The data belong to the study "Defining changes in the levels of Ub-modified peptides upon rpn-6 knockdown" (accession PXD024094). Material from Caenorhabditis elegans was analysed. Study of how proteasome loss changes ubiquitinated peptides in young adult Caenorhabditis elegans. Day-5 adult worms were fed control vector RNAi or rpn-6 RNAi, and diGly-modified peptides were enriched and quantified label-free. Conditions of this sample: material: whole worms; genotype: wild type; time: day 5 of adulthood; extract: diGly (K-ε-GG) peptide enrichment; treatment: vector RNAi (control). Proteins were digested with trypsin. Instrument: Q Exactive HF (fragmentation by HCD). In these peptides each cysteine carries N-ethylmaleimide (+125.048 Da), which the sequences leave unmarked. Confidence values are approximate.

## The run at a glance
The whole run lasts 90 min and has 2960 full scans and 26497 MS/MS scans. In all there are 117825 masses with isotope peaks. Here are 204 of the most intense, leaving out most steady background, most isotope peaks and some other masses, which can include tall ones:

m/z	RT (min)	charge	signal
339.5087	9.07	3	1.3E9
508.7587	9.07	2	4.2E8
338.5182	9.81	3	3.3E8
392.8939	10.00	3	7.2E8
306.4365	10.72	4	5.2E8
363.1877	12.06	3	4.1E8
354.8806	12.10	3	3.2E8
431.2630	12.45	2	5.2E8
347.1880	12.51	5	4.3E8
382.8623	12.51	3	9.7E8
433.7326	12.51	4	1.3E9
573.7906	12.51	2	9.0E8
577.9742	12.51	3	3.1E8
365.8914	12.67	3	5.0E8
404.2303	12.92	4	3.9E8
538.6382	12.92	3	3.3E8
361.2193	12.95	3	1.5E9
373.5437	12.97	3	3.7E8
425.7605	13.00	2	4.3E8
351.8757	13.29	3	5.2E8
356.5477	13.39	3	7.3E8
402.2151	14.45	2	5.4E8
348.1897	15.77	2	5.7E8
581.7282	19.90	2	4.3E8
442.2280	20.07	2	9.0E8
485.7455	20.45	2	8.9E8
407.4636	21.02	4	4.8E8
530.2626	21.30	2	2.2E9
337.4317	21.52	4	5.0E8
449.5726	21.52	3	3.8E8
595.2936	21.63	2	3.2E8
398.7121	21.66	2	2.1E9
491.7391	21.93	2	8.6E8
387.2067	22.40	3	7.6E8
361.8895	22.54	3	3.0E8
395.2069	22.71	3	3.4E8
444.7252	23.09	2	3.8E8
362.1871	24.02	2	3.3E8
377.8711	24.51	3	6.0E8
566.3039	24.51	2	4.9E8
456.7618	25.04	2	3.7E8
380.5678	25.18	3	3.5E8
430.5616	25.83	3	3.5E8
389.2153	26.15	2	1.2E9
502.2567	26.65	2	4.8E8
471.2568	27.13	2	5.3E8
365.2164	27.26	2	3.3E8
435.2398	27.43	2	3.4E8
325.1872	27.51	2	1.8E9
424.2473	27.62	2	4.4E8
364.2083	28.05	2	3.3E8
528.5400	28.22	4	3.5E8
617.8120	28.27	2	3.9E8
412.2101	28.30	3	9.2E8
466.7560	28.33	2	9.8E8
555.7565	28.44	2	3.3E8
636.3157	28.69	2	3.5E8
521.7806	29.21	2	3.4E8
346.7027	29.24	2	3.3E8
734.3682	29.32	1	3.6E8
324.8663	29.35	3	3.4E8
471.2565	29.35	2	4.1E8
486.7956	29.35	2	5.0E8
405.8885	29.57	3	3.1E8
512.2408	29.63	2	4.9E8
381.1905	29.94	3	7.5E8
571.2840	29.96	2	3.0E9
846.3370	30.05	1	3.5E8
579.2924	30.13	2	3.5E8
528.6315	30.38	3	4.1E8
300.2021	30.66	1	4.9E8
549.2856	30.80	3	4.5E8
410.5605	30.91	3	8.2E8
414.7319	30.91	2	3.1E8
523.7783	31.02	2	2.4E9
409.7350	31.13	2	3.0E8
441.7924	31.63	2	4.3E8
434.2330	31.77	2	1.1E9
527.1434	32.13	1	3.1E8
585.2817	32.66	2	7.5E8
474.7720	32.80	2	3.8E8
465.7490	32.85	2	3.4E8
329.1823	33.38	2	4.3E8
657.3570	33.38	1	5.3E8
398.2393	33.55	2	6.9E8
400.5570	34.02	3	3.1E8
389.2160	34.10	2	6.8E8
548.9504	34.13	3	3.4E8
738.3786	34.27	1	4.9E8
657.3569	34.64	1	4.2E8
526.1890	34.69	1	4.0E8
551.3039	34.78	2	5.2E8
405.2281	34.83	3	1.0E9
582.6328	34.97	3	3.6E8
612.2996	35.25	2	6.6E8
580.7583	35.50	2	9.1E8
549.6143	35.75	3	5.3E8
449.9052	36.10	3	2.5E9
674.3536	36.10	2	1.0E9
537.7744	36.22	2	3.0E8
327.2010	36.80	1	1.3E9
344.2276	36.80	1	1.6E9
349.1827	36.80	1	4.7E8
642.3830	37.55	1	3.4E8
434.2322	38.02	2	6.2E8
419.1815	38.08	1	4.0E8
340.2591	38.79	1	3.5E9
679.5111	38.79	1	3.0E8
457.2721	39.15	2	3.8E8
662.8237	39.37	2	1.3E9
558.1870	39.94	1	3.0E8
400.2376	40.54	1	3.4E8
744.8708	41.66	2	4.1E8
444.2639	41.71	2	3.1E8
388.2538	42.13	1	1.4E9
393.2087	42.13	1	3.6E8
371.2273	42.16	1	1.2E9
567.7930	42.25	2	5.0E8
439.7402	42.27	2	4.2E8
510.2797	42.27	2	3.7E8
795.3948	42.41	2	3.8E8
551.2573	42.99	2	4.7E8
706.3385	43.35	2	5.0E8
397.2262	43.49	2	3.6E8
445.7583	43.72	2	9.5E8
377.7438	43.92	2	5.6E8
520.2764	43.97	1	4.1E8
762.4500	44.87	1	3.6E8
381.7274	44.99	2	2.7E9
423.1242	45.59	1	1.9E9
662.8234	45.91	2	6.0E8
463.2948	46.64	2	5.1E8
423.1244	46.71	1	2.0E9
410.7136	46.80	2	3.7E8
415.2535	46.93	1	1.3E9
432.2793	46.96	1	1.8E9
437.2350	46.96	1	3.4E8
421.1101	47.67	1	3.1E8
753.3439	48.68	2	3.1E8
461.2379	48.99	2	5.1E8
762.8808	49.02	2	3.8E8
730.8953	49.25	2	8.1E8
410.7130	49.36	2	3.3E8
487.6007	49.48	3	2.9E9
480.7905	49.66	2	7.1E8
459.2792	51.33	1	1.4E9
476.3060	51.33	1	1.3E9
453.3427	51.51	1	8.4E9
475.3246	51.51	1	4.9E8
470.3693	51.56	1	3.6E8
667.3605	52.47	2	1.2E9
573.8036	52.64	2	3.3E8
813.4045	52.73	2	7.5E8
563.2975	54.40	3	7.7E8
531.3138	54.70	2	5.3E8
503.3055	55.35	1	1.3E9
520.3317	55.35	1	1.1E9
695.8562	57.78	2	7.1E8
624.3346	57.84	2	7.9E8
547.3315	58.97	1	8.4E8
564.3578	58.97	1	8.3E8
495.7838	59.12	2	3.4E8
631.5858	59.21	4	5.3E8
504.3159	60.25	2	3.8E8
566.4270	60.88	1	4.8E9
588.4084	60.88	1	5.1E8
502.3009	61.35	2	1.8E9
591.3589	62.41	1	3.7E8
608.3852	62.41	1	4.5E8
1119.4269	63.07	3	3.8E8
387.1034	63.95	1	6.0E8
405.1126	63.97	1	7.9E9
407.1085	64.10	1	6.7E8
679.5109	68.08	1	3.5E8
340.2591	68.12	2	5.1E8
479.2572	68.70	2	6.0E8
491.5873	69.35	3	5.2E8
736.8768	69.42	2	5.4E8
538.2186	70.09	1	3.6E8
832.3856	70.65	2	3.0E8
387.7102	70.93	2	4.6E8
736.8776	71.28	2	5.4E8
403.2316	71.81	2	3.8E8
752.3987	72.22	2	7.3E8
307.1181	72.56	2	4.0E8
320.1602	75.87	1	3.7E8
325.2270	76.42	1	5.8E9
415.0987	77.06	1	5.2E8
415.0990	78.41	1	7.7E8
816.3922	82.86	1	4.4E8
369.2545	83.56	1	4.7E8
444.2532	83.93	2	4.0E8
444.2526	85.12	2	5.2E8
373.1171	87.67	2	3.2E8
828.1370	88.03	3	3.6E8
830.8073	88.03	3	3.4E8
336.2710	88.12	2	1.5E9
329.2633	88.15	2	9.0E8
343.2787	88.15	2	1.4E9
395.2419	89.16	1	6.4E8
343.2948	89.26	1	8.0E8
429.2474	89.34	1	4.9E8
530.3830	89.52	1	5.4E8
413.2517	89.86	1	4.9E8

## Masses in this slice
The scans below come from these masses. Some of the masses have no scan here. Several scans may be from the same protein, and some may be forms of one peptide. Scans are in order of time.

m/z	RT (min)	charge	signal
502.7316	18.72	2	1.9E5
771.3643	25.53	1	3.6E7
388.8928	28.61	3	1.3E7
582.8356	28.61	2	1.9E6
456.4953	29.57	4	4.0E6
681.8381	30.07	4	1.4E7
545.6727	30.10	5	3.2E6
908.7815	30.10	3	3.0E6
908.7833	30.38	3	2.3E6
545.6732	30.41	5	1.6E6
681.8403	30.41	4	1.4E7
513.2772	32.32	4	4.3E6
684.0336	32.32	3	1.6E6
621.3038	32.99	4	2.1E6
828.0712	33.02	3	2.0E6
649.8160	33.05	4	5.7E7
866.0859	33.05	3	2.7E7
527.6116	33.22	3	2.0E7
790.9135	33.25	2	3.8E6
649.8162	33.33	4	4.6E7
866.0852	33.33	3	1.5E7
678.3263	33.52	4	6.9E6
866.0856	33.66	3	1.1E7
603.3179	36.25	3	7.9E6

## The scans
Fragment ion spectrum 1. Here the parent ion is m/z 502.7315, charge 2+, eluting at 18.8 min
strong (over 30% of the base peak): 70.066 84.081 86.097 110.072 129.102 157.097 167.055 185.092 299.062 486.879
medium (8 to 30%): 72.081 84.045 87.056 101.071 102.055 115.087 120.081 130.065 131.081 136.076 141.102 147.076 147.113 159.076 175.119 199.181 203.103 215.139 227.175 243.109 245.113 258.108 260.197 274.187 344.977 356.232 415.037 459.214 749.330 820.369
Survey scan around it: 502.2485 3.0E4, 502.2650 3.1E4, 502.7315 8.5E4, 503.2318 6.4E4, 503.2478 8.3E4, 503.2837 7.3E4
Candidate peptides:
1) SPASGDDDIK 99%
Assigned peaks: {"70.066": "imm(P)", "84.081": "imm(K-NH3)", "129.102": "y1-H2O", "86.097": "imm(L/I)", "157.097": "a2", "185.092": "b2", "147.113": "y1", "260.197": "y2", "749.330": "y7", "820.369": "y8", "459.214": "y9 2+"}

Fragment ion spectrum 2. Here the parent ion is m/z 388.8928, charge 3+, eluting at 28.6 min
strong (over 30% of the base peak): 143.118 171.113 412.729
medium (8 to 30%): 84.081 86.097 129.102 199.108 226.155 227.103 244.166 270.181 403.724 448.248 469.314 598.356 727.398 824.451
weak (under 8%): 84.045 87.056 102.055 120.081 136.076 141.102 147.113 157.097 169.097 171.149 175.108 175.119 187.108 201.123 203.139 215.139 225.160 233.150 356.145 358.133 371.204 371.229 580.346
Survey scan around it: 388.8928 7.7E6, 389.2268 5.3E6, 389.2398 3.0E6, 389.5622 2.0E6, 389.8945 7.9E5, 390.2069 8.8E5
Candidate peptides:
1) AVVAPEEPKPK 99%
Assigned peaks: {"143.118": "a2", "412.729": "y7 2+", "171.113": "b2", "226.155": "y2-H2O", "129.102": "y1-H2O", "824.451": "y7", "244.166": "y2", "727.398": "y6", "469.314": "y4", "227.103": "internal-PE", "448.248": "y8 2+", "84.081": "imm(K-NH3)", "403.724": "y7-H2O 2+", "270.181": "b3", "199.108": "internal-PE-CO", "598.356": "y5", "356.145": "internal-PEE", "147.113": "y1", "580.346": "y5-H2O", "141.102": "internal-AP-CO", "84.045": "imm(E-H2O)", "102.055": "imm(E)", "169.097": "internal-AP"}

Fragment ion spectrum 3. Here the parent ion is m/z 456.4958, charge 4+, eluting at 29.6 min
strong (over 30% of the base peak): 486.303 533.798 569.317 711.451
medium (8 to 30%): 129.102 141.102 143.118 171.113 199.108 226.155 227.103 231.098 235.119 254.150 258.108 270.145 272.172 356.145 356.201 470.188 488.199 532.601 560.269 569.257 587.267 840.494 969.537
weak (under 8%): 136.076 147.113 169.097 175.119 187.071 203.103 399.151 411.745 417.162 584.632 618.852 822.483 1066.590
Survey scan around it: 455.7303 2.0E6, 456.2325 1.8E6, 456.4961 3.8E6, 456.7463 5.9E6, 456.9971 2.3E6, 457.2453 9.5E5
Candidate peptides:
1) TEGEAVVAPEEPKPK[+114.0429]K 95%
Assigned peaks: {"533.798": "y8 2+", "711.451": "y5", "486.303": "y3", "569.317": "y9 2+", "129.102": "y1-H2O", "227.103": "internal-PE", "356.145": "internal-PEE", "488.199": "b5", "587.267": "b6", "470.188": "b5-H2O", "199.108": "internal-PE-CO", "258.108": "internal-GEA", "143.118": "internal-AV-CO", "231.098": "b2", "569.257": "b6-H2O", "969.537": "y7", "840.494": "y6", "226.155": "internal-PK", "356.201": "y8 3+", "171.113": "internal-AV", "141.102": "internal-AP-CO", "203.103": "a2", "147.113": "y1", "169.097": "internal-AP", "187.071": "internal-EG", "417.162": "b4", "411.745": "y6-H2O 2+", "1066.590": "y8", "618.852": "y10 2+", "822.483": "y6-H2O", "399.151": "b4-H2O"}

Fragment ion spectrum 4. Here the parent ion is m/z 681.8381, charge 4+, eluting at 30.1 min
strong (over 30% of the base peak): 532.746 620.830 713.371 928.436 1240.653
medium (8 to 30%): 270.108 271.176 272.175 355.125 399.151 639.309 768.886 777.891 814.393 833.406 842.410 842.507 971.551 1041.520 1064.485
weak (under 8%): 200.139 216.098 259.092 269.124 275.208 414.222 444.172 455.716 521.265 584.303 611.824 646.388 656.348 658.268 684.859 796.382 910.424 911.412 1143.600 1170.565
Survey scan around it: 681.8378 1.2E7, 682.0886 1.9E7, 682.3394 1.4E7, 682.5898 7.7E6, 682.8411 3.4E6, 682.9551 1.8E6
Candidate peptides:
1) KAAPTDETNIEEGGAPGDEPVK[+114.0429]EKK 85%
2) KAAPTDETNIEEGGAPGDEPVKEK[+114.0429]K 10%
The fragments leave the site open.
Assigned peaks (top candidate): {"620.830": "y10 2+", "928.436": "b9", "713.371": "y13 2+", "1240.653": "y10", "777.891": "y14 2+", "842.410": "y15 2+", "842.507": "y6", "1041.520": "b10", "271.176": "b3", "399.151": "internal-PGDE", "768.886": "y14-H2O 2+", "270.108": "internal-PGD", "814.393": "b8", "833.406": "y15-H2O 2+", "971.551": "y7", "684.859": "y12 2+", "584.303": "b6", "656.348": "y11 2+", "911.412": "b9-NH3", "796.382": "b8-H2O", "521.265": "b10 2+", "455.716": "b9-H2O 2+", "646.388": "y4", "1143.600": "y9", "275.208": "y2", "910.424": "b9-H2O", "1170.565": "b11", "658.268": "internal-PTDETN", "259.092": "internal-EE", "611.824": "y10-H2O 2+", "200.139": "b2", "414.222": "y10 3+", "216.098": "internal-TN"}

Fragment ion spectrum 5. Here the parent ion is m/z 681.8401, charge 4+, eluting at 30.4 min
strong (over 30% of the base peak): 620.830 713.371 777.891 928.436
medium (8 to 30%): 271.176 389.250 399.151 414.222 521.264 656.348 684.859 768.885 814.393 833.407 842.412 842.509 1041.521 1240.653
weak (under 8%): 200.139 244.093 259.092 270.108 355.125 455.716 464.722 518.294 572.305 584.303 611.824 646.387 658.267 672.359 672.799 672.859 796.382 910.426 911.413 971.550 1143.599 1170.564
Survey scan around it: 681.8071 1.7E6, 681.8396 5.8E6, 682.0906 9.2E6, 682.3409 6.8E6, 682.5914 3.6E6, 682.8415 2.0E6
The same precursor as scan 4 and at about the same time. A modification may sit on another residue here, which would move the fragments between the two sites. Recurring here: scan 4's y10, y10 2+, y10 3+, y11 2+, y12 2+, y13 2+, y14 2+ and y15 2+.
Candidate peptides:
1) KAAPTDETNIEEGGAPGDEPVKEK[+114.0429]K 98%
Assigned peaks: {"620.830": "y10 2+", "928.436": "b9", "713.371": "y13 2+", "777.891": "y14 2+", "842.412": "y15 2+", "1240.653": "y10", "1041.521": "b10", "842.509": "y6", "684.859": "y12 2+", "768.885": "y14-H2O 2+", "833.407": "y15-H2O 2+", "271.176": "b3", "399.151": "internal-PGDE", "389.250": "y2", "414.222": "y10 3+", "521.264": "b10 2+", "814.393": "b8", "656.348": "y11 2+", "270.108": "internal-PGD", "1170.564": "b11", "971.550": "y7", "584.303": "b6", "911.413": "b9-NH3", "200.139": "b2", "455.716": "b9-H2O 2+", "611.824": "y10-H2O 2+", "464.722": "b9 2+", "244.093": "internal-EGG", "796.382": "b8-H2O", "646.387": "y4", "1143.599": "y9", "910.426": "b9-H2O", "658.267": "internal-PTDETN", "259.092": "internal-EE", "518.294": "y3", "572.305": "y9 2+"}

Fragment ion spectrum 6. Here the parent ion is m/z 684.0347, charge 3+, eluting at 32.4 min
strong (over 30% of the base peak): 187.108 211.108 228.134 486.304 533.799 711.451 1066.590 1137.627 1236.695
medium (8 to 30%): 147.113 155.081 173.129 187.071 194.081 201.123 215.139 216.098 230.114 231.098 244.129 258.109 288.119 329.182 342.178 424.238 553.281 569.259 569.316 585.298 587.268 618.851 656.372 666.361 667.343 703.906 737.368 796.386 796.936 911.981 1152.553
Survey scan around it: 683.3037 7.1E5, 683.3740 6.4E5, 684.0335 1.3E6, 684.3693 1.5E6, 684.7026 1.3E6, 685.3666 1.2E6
Relative to scan 3, the neutral mass is about 227.13 Da heavier. The peaks in common include scan 3's y1, y3, y5, y8, y8 2+, y9 2+ and y10 2+.
Candidate peptides:
1) VQTEGEAVVAPEEPKPK[+114.0429]K 90%
Assigned peaks: {"1066.590": "y8", "228.134": "b2", "1137.627": "y9", "533.799": "y8 2+", "1236.695": "y10", "486.304": "y3", "711.451": "y5", "211.108": "b2-NH3", "911.981": "y16 2+", "569.316": "y9 2+", "796.936": "y14 2+", "618.851": "y10 2+", "329.182": "b3", "258.109": "internal-GEA", "703.906": "y12 2+", "288.119": "internal-TEG", "147.113": "y1", "230.114": "internal-QT", "187.071": "internal-EG", "231.098": "internal-TE", "796.386": "b8-H2O"}

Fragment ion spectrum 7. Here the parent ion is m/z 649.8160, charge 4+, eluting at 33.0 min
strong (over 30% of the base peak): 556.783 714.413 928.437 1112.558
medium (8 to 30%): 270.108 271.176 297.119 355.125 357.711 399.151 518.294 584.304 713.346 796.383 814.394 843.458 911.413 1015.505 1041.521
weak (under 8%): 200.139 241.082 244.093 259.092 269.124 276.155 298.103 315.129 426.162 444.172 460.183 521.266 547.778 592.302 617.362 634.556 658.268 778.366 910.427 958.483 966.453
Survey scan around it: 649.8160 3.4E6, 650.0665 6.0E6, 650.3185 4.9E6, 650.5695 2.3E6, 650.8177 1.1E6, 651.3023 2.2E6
Against scan 4, this peptide measures about 128.09 Da lighter. The peaks in common include that scan's b2, b3, b6, b8, b9, b10 and b10 2+. Shifted by that mass: scan 4's y4 to 518.294 (y3 here), y6 to 714.413 (y5 here), y7 to 843.458 (y6 here), y9 to 1015.505 (y8 here), y10 to 1112.558 (y9 here).
Candidate peptides:
1) KAAPTDETNIEEGGAPGDEPVK[+114.0429]EK 99%
Assigned peaks: {"556.783": "y9 2+", "1112.558": "y9", "928.437": "b9", "714.413": "y5", "270.108": "internal-PGD", "399.151": "internal-PGDE", "713.346": "b7", "518.294": "y3", "1015.505": "y8", "357.711": "y5 2+", "271.176": "b3", "584.304": "b6", "1041.521": "b10", "814.394": "b8", "843.458": "y6", "911.413": "b9-NH3", "796.383": "b8-H2O", "200.139": "b2", "958.483": "y7", "592.302": "y10 2+", "617.362": "y4", "910.427": "b9-H2O", "547.778": "y9-H2O 2+", "658.268": "internal-PTDETN", "778.366": "y14 2+", "315.129": "internal-EGGA", "521.266": "b10 2+", "244.093": "internal-EGG", "276.155": "y2", "259.092": "internal-EE", "241.082": "internal-EE-H2O"}

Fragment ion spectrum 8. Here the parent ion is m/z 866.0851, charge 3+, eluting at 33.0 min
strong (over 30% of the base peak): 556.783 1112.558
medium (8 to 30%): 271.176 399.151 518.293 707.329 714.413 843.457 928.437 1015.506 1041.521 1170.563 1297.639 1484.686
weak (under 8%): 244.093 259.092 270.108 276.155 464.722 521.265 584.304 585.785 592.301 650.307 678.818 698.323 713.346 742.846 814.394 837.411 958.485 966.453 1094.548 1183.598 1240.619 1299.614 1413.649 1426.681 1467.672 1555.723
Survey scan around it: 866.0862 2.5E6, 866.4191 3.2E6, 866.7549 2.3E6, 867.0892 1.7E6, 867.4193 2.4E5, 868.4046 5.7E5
Same neutral mass as scan 7, at another charge and at about the same time. The peaks in common include scan 7's y3, y5, y6, y7, y8, y9, y9 2+ and y10 2+.
Candidate peptides:
1) KAAPTDETNIEEGGAPGDEPVK[+114.0429]EK 99%
Assigned peaks: {"1112.558": "y9", "556.783": "y9 2+", "1484.686": "b15", "714.413": "y5", "928.437": "b9", "1041.521": "b10", "1015.506": "y8", "1170.563": "b11", "399.151": "internal-PGDE", "1297.639": "y12", "707.329": "b14 2+", "843.457": "y6", "518.293": "y3", "271.176": "b3", "270.108": "internal-PGD", "592.301": "y10 2+", "1413.649": "b14", "521.265": "b10 2+", "678.818": "b13 2+", "1299.614": "b12", "1426.681": "y13", "958.485": "y7", "585.785": "b11 2+", "650.307": "b12 2+", "814.394": "b8", "1240.619": "y11", "698.323": "b14-H2O 2+", "1094.548": "y9-H2O", "584.304": "b6", "1467.672": "b15-NH3", "1183.598": "y10", "713.346": "b7", "259.092": "internal-EE", "244.093": "internal-EGG", "276.155": "y2", "742.846": "b15 2+", "1555.723": "y14", "464.722": "b9 2+"}

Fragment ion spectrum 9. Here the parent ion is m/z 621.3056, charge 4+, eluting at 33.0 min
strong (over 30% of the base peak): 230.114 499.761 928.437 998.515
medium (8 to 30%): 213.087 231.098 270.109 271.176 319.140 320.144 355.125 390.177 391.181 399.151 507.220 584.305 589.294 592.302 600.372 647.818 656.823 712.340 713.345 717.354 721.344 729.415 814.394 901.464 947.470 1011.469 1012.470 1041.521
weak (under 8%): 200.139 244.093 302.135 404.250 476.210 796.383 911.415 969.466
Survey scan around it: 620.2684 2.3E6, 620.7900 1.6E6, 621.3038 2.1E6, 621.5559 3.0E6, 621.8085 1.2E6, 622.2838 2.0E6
Against scan 8, the neutral mass is about 114.04 Da lighter. The peaks in common include that scan's b3, b6, b7, b8, b9 and b10. Moved by the same mass: scan 8's y3 to 404.250, y5 to 600.372, y6 to 729.415, y8 to 901.464, y9 to 998.515.
Candidate peptides:
1) KAAPTDETNIEEGGAPGDEPVKEK 99%
Assigned peaks: {"499.761": "y9 2+", "998.515": "y9", "928.437": "b9", "231.098": "internal-ET", "592.302": "y12 2+", "600.372": "y5", "721.344": "y14 2+", "713.345": "b7", "656.823": "y13 2+", "213.087": "internal-ET-H2O", "901.464": "y8", "584.305": "b6", "271.176": "b3", "814.394": "b8", "647.818": "y13-H2O 2+", "399.151": "internal-PGDE", "712.340": "y14-H2O 2+", "270.109": "internal-PGD", "729.415": "y6", "1041.521": "b10", "796.383": "b8-H2O", "200.139": "b2", "244.093": "internal-EGG", "404.250": "y3", "911.415": "b9-NH3"}

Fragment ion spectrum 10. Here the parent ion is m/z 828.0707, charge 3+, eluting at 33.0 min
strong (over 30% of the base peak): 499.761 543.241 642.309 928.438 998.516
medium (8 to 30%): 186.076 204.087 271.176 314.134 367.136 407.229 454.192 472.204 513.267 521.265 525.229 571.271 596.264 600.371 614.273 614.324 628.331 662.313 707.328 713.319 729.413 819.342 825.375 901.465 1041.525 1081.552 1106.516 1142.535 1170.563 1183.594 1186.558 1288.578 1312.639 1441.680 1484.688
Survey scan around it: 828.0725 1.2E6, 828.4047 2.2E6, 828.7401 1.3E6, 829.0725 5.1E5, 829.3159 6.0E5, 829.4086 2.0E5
Same neutral mass as scan 9, in a different charge state and at about the same time. Recurring here: scan 9's b3, b9, b10, y5, y6, y8, y9 and y9 2+.
Candidate peptides:
1) KAAPTDETNIEEGGAPGDEPVKEK 90%
Assigned peaks: {"998.516": "y9", "499.761": "y9 2+", "928.438": "b9", "1484.688": "b15", "1183.594": "y12", "600.371": "y5", "1041.525": "b10", "1170.563": "b11", "271.176": "b3", "1312.639": "y13", "1106.516": "y21 2+", "901.465": "y8", "521.265": "b10 2+", "729.413": "y6", "707.328": "b14 2+", "1441.680": "y14", "314.134": "internal-PTD"}

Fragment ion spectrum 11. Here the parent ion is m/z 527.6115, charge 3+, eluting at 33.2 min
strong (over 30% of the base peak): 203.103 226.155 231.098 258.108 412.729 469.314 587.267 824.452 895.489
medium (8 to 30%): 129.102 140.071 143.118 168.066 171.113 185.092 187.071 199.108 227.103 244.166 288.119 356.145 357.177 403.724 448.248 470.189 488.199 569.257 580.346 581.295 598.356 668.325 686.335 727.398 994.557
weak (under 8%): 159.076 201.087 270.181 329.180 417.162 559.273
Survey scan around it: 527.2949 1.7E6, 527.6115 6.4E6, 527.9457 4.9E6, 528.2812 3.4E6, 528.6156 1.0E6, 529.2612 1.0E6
Relative to scan 2, this peptide measures about 416.16 Da heavier. The peaks in common include that scan's y2, y4, y5, y6, y7, y7 2+ and y8 2+. Shifted by that mass: scan 2's b2 to 587.267 (b6 here), b3 to 686.335 (b7 here).
Candidate peptides:
1) TEGEAVVAPEEPKPK 99%
Assigned peaks: {"824.452": "y7", "412.729": "y7 2+", "203.103": "a2", "226.155": "y2-H2O", "895.489": "y8", "469.314": "y4", "231.098": "b2", "258.108": "internal-GEA", "587.267": "b6", "244.166": "y2", "129.102": "y1-H2O", "569.257": "b6-H2O", "994.557": "y9", "357.177": "internal-GEAV", "727.398": "y6", "187.071": "internal-EG", "227.103": "internal-PE", "448.248": "y8 2+", "598.356": "y5", "470.189": "b5-H2O", "143.118": "internal-AV-CO", "488.199": "b5", "356.145": "internal-PEE", "171.113": "internal-AV", "686.335": "b7", "581.295": "internal-PEEPK", "403.724": "y7-H2O 2+", "580.346": "y5-H2O", "199.108": "internal-PE-CO", "288.119": "b3", "668.325": "b7-H2O", "201.087": "internal-EA", "270.181": "internal-AVV", "559.273": "a6", "417.162": "b4", "159.076": "internal-EG-CO"}

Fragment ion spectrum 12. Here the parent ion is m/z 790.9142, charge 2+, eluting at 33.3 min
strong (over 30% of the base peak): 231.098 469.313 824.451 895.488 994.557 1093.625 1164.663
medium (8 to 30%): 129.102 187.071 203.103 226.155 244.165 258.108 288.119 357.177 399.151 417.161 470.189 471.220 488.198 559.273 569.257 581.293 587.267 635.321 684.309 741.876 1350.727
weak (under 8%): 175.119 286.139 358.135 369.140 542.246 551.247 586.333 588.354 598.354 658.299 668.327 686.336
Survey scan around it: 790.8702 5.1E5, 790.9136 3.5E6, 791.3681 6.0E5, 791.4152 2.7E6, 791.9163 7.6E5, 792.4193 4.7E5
The same neutral mass as scan 11, at another charge and at about the same time. Recurring here: that scan's b6, b7, y2, y4, y5, y7, y8 and y9.
Candidate peptides:
1) TEGEAVVAPEEPKPK 99%
Assigned peaks: {"994.557": "y9", "824.451": "y7", "895.488": "y8", "1093.625": "y10", "231.098": "b2", "1164.663": "y11", "469.313": "y4", "569.257": "b6-H2O", "258.108": "internal-GEA", "587.267": "b6", "203.103": "a2", "470.189": "b5-H2O", "226.155": "y2-H2O", "488.198": "b5", "244.165": "y2", "288.119": "b3", "1350.727": "y13", "417.161": "b4", "129.102": "y1-H2O", "559.273": "a6", "399.151": "b4-H2O", "357.177": "internal-GEAV", "187.071": "internal-EG", "581.293": "internal-PEEPK", "668.327": "b7-H2O", "686.336": "b7", "598.354": "y5"}

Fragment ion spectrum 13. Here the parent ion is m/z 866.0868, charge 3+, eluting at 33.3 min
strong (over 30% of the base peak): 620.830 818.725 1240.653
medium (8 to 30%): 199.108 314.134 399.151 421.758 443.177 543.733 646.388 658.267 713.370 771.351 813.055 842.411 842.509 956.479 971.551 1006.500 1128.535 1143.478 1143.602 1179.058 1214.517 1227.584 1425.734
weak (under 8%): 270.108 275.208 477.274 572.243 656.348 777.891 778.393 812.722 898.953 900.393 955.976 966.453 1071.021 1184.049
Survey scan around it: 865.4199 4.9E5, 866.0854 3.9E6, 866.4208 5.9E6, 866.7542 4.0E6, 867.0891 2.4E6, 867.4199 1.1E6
Relative to scan 4, this peptide measures about 128.08 Da lighter. The peaks in common include scan 4's y7, y9, y10, y10 2+, y11 2+, y13 2+, y14 2+ and y15 2+.
Candidate peptides:
1) AAPTDETNIEEGGAPGDEPVK[+114.0429]EKK 85%
2) AAPTDETNIEEGGAPGDEPVKEK[+114.0429]K 10%
The fragments leave the site open.
Assigned peaks (top candidate): {"620.830": "y10 2+", "1240.653": "y10", "818.725": "y22 3+", "842.509": "y6", "1179.058": "y21 2+", "1128.535": "y20 2+", "842.411": "y15 2+", "1227.584": "y22 2+", "971.551": "y7", "199.108": "internal-PT", "314.134": "internal-PTD", "443.177": "internal-PTDE", "1006.500": "y18 2+", "658.267": "internal-PTDETN", "1143.602": "y9", "713.370": "y13 2+", "956.479": "y17 2+ isotope", "1425.734": "y13", "421.758": "y6 2+", "399.151": "internal-PGDE", "646.388": "y4", "275.208": "y2", "1071.021": "y19 2+", "955.976": "y17 2+", "656.348": "y11 2+", "270.108": "internal-PGD", "477.274": "y7-H2O 2+", "778.393": "y14 2+ isotope", "898.953": "y16 2+", "777.891": "y14 2+"}

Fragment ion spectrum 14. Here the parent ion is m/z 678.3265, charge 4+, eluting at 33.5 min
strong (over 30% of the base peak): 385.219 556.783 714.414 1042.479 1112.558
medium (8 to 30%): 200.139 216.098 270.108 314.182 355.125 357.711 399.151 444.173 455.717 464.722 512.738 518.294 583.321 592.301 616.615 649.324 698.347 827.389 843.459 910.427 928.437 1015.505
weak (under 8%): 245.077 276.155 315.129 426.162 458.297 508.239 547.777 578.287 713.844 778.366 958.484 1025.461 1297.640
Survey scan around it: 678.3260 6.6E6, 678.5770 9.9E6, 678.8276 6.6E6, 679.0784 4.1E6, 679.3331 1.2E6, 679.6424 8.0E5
Compared with scan 7, the neutral mass is about 114.04 Da heavier. Recurring here: that scan's y5 2+, y6, y7, y8, y9, y9 2+, y10 2+ and y14 2+. Moved by the same mass: scan 7's b2 to 314.182, b3 to 385.219, b6 to 698.347, b7 to 827.389, b8 to 928.437.
Candidate peptides:
1) K[+114.0429]AAPTDETNIEEGGAPGDEPVK[+114.0429]EK 80%
2) other 20%
Assigned peaks: {"556.783": "y9 2+", "1112.558": "y9", "714.414": "y5", "385.219": "b3", "1042.479": "b9", "270.108": "internal-PGD", "827.389": "b7", "399.151": "internal-PGDE", "698.347": "b6", "1015.505": "y8", "518.294": "y3", "357.711": "y5 2+", "843.459": "y6", "216.098": "internal-TN", "928.437": "b8", "455.717": "b8-H2O 2+", "910.427": "b8-H2O", "314.182": "b2", "464.722": "b8 2+", "512.738": "b9-H2O 2+", "583.321": "b5", "592.301": "y10 2+", "649.324": "y12 2+", "778.366": "y14 2+", "713.844": "y13 2+", "245.077": "internal-DE", "958.484": "y7", "578.287": "b10 2+", "276.155": "y2", "1025.461": "b9-NH3", "1297.640": "y12", "315.129": "internal-EGGA", "547.777": "y9-H2O 2+"}

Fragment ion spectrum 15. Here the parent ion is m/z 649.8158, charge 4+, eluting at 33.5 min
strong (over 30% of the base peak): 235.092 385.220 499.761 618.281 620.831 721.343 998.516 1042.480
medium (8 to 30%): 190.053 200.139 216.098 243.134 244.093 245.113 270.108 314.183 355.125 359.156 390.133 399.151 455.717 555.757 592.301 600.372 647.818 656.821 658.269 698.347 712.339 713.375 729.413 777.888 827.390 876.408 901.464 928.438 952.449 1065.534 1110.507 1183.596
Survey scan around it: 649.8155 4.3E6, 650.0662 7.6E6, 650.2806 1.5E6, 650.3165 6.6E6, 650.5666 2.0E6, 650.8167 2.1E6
Against scan 9, this peptide measures about 114.04 Da heavier. The peaks in common include that scan's y5, y6, y8, y9, y9 2+, y12 2+, y13 2+ and y14 2+. Shifted by that mass: scan 9's b2 to 314.183, b3 to 385.220, b6 to 698.347, b7 to 827.390, b8 to 928.438.
Candidate peptides:
1) K[+114.0429]AAPTDETNIEEGGAPGDEPVKEK 99%
Assigned peaks: {"998.516": "y9", "499.761": "y9 2+", "385.220": "b3", "721.343": "y14 2+", "1042.480": "b9", "827.390": "b7", "698.347": "b6", "592.301": "y12 2+", "656.821": "y13 2+", "600.372": "y5", "712.339": "y14-H2O 2+", "777.888": "y15 2+", "658.269": "internal-PTDETN", "399.151": "internal-PGDE", "647.818": "y13-H2O 2+", "270.108": "internal-PGD", "729.413": "y6", "244.093": "internal-EGG", "216.098": "internal-TN", "901.464": "y8", "314.183": "b2", "243.134": "internal-IE", "928.438": "b8", "455.717": "b8-H2O 2+", "1183.596": "y12"}

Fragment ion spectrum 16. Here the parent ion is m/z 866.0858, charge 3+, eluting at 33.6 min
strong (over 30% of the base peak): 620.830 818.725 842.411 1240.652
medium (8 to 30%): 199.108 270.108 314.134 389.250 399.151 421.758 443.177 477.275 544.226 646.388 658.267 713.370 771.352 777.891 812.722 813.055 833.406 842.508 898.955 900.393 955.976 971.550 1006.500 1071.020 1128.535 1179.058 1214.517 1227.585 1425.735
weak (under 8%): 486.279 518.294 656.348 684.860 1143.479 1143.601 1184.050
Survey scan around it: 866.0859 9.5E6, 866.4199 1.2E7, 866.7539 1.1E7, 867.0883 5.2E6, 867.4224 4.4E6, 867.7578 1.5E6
Same precursor as scan 13 and at about the same time. A modification may sit on another residue here, which would move the fragments between the two sites. Shared peaks include that scan's y16 2+, y17 2+, y18 2+, y19 2+, y20 2+, y21 2+, y22 2+ and y22 3+.
Candidate peptides:
1) AAPTDETNIEEGGAPGDEPVKEK[+114.0429]K 75%
2) AAPTDETNIEEGGAPGDEPVKEKK[+114.0429] 25%
The fragments leave the site open.
Assigned peaks (top candidate): {"818.725": "y22 3+", "620.830": "y10 2+", "1240.652": "y10", "842.411": "y15 2+", "842.508": "y6", "1128.535": "y20 2+", "1179.058": "y21 2+", "1006.500": "y18 2+", "314.134": "internal-PTD", "1227.585": "y22 2+", "713.370": "y13 2+", "443.177": "internal-PTDE", "199.108": "internal-PT", "955.976": "y17 2+", "389.250": "y2", "777.891": "y14 2+", "898.955": "y16 2+", "971.550": "y7", "658.267": "internal-PTDETN", "399.151": "internal-PGDE", "421.758": "y6 2+", "646.388": "y4", "544.226": "internal-PTDET", "1071.020": "y19 2+", "1425.735": "y13", "270.108": "internal-PGD", "477.275": "y7-H2O 2+", "833.406": "y15-H2O 2+", "1143.601": "y9", "486.279": "y7 2+", "684.860": "y12 2+", "656.348": "y11 2+", "518.294": "y3"}

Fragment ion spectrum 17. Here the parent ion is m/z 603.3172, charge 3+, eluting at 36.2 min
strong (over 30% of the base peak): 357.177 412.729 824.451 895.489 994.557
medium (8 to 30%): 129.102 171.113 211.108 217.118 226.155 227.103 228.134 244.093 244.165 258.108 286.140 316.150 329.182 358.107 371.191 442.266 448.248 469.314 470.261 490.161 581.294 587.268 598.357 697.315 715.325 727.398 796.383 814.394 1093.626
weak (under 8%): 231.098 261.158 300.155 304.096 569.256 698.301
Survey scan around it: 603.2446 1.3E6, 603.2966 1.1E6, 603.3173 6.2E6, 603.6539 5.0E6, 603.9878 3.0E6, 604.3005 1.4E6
Relative to scan 12, the neutral mass is about 227.12 Da heavier. Recurring here: that scan's y2, y4, y5, y7, y8, y9 and y10. Shifted by that mass: scan 12's b5 to 715.325 (b7 here), b6 to 814.394 (b8 here).
Candidate peptides:
1) VQTEGEAVVAPEEPKPK 98%
Assigned peaks: {"824.451": "y7", "412.729": "y7 2+", "895.489": "y8", "357.177": "internal-GEAV", "994.557": "y9", "226.155": "y2-H2O", "469.314": "y4", "228.134": "b2", "715.325": "b7", "814.394": "b8", "129.102": "y1-H2O", "244.165": "y2", "329.182": "b3", "796.383": "b8-H2O", "697.315": "b7-H2O", "727.398": "y6", "211.108": "b2-NH3", "258.108": "internal-GEA", "448.248": "y8 2+", "227.103": "internal-PE", "581.294": "internal-PEEPK", "598.357": "y5", "171.113": "internal-AV", "1093.626": "y10", "231.098": "internal-TE", "698.301": "b7-NH3", "300.155": "internal-EAV"}

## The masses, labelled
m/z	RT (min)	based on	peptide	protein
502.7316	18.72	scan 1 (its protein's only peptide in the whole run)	SPASGDDDIK	rpn-6.1 (rests on one peptide)
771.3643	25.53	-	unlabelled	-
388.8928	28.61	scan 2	AVVAPEEPKPK	cav-1
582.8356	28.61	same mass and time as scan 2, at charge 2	AVVAPEEPKPK	cav-1
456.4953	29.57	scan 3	TEGEAVVAPEEPKPK[+114.0429]K	cav-1
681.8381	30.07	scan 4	KAAPTDETNIEEGGAPGDEPVK[+114.0429]EKK (site uncertain)	cav-1
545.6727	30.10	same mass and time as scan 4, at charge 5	KAAPTDETNIEEGGAPGDEPVK[+114.0429]EKK (site uncertain)	cav-1
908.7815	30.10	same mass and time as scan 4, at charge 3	KAAPTDETNIEEGGAPGDEPVK[+114.0429]EKK (site uncertain)	cav-1
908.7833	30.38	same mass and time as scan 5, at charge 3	KAAPTDETNIEEGGAPGDEPVKEK[+114.0429]K	cav-1
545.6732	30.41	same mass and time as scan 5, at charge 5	KAAPTDETNIEEGGAPGDEPVKEK[+114.0429]K	cav-1
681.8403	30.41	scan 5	KAAPTDETNIEEGGAPGDEPVKEK[+114.0429]K	cav-1
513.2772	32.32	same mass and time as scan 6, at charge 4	VQTEGEAVVAPEEPKPK[+114.0429]K	cav-1
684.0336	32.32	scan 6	VQTEGEAVVAPEEPKPK[+114.0429]K	cav-1
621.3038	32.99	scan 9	KAAPTDETNIEEGGAPGDEPVKEK	cav-1
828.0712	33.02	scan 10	KAAPTDETNIEEGGAPGDEPVKEK	cav-1
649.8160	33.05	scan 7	KAAPTDETNIEEGGAPGDEPVK[+114.0429]EK	cav-1
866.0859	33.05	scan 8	KAAPTDETNIEEGGAPGDEPVK[+114.0429]EK	cav-1
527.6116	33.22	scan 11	TEGEAVVAPEEPKPK	cav-1
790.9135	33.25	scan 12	TEGEAVVAPEEPKPK	cav-1
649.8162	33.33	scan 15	K[+114.0429]AAPTDETNIEEGGAPGDEPVKEK	cav-1
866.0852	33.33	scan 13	AAPTDETNIEEGGAPGDEPVK[+114.0429]EKK (site uncertain)	cav-1
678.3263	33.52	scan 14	K[+114.0429]AAPTDETNIEEGGAPGDEPVK[+114.0429]EK (uncertain)	cav-1, if the peptide is right
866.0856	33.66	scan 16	AAPTDETNIEEGGAPGDEPVKEK[+114.0429]K (site uncertain)	cav-1
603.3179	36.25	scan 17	VQTEGEAVVAPEEPKPK	cav-1

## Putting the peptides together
- Scans 2, 3, 4, 5, 6, 7, 8, 9, 10, 11, 12, 13, 15, 16 and 17: 8 peptides of Caveolin-1 (cav-1, Q94051). These scans cover residues 25-42 and 51-75 of its 235 residues. Scan 14 may belong here too.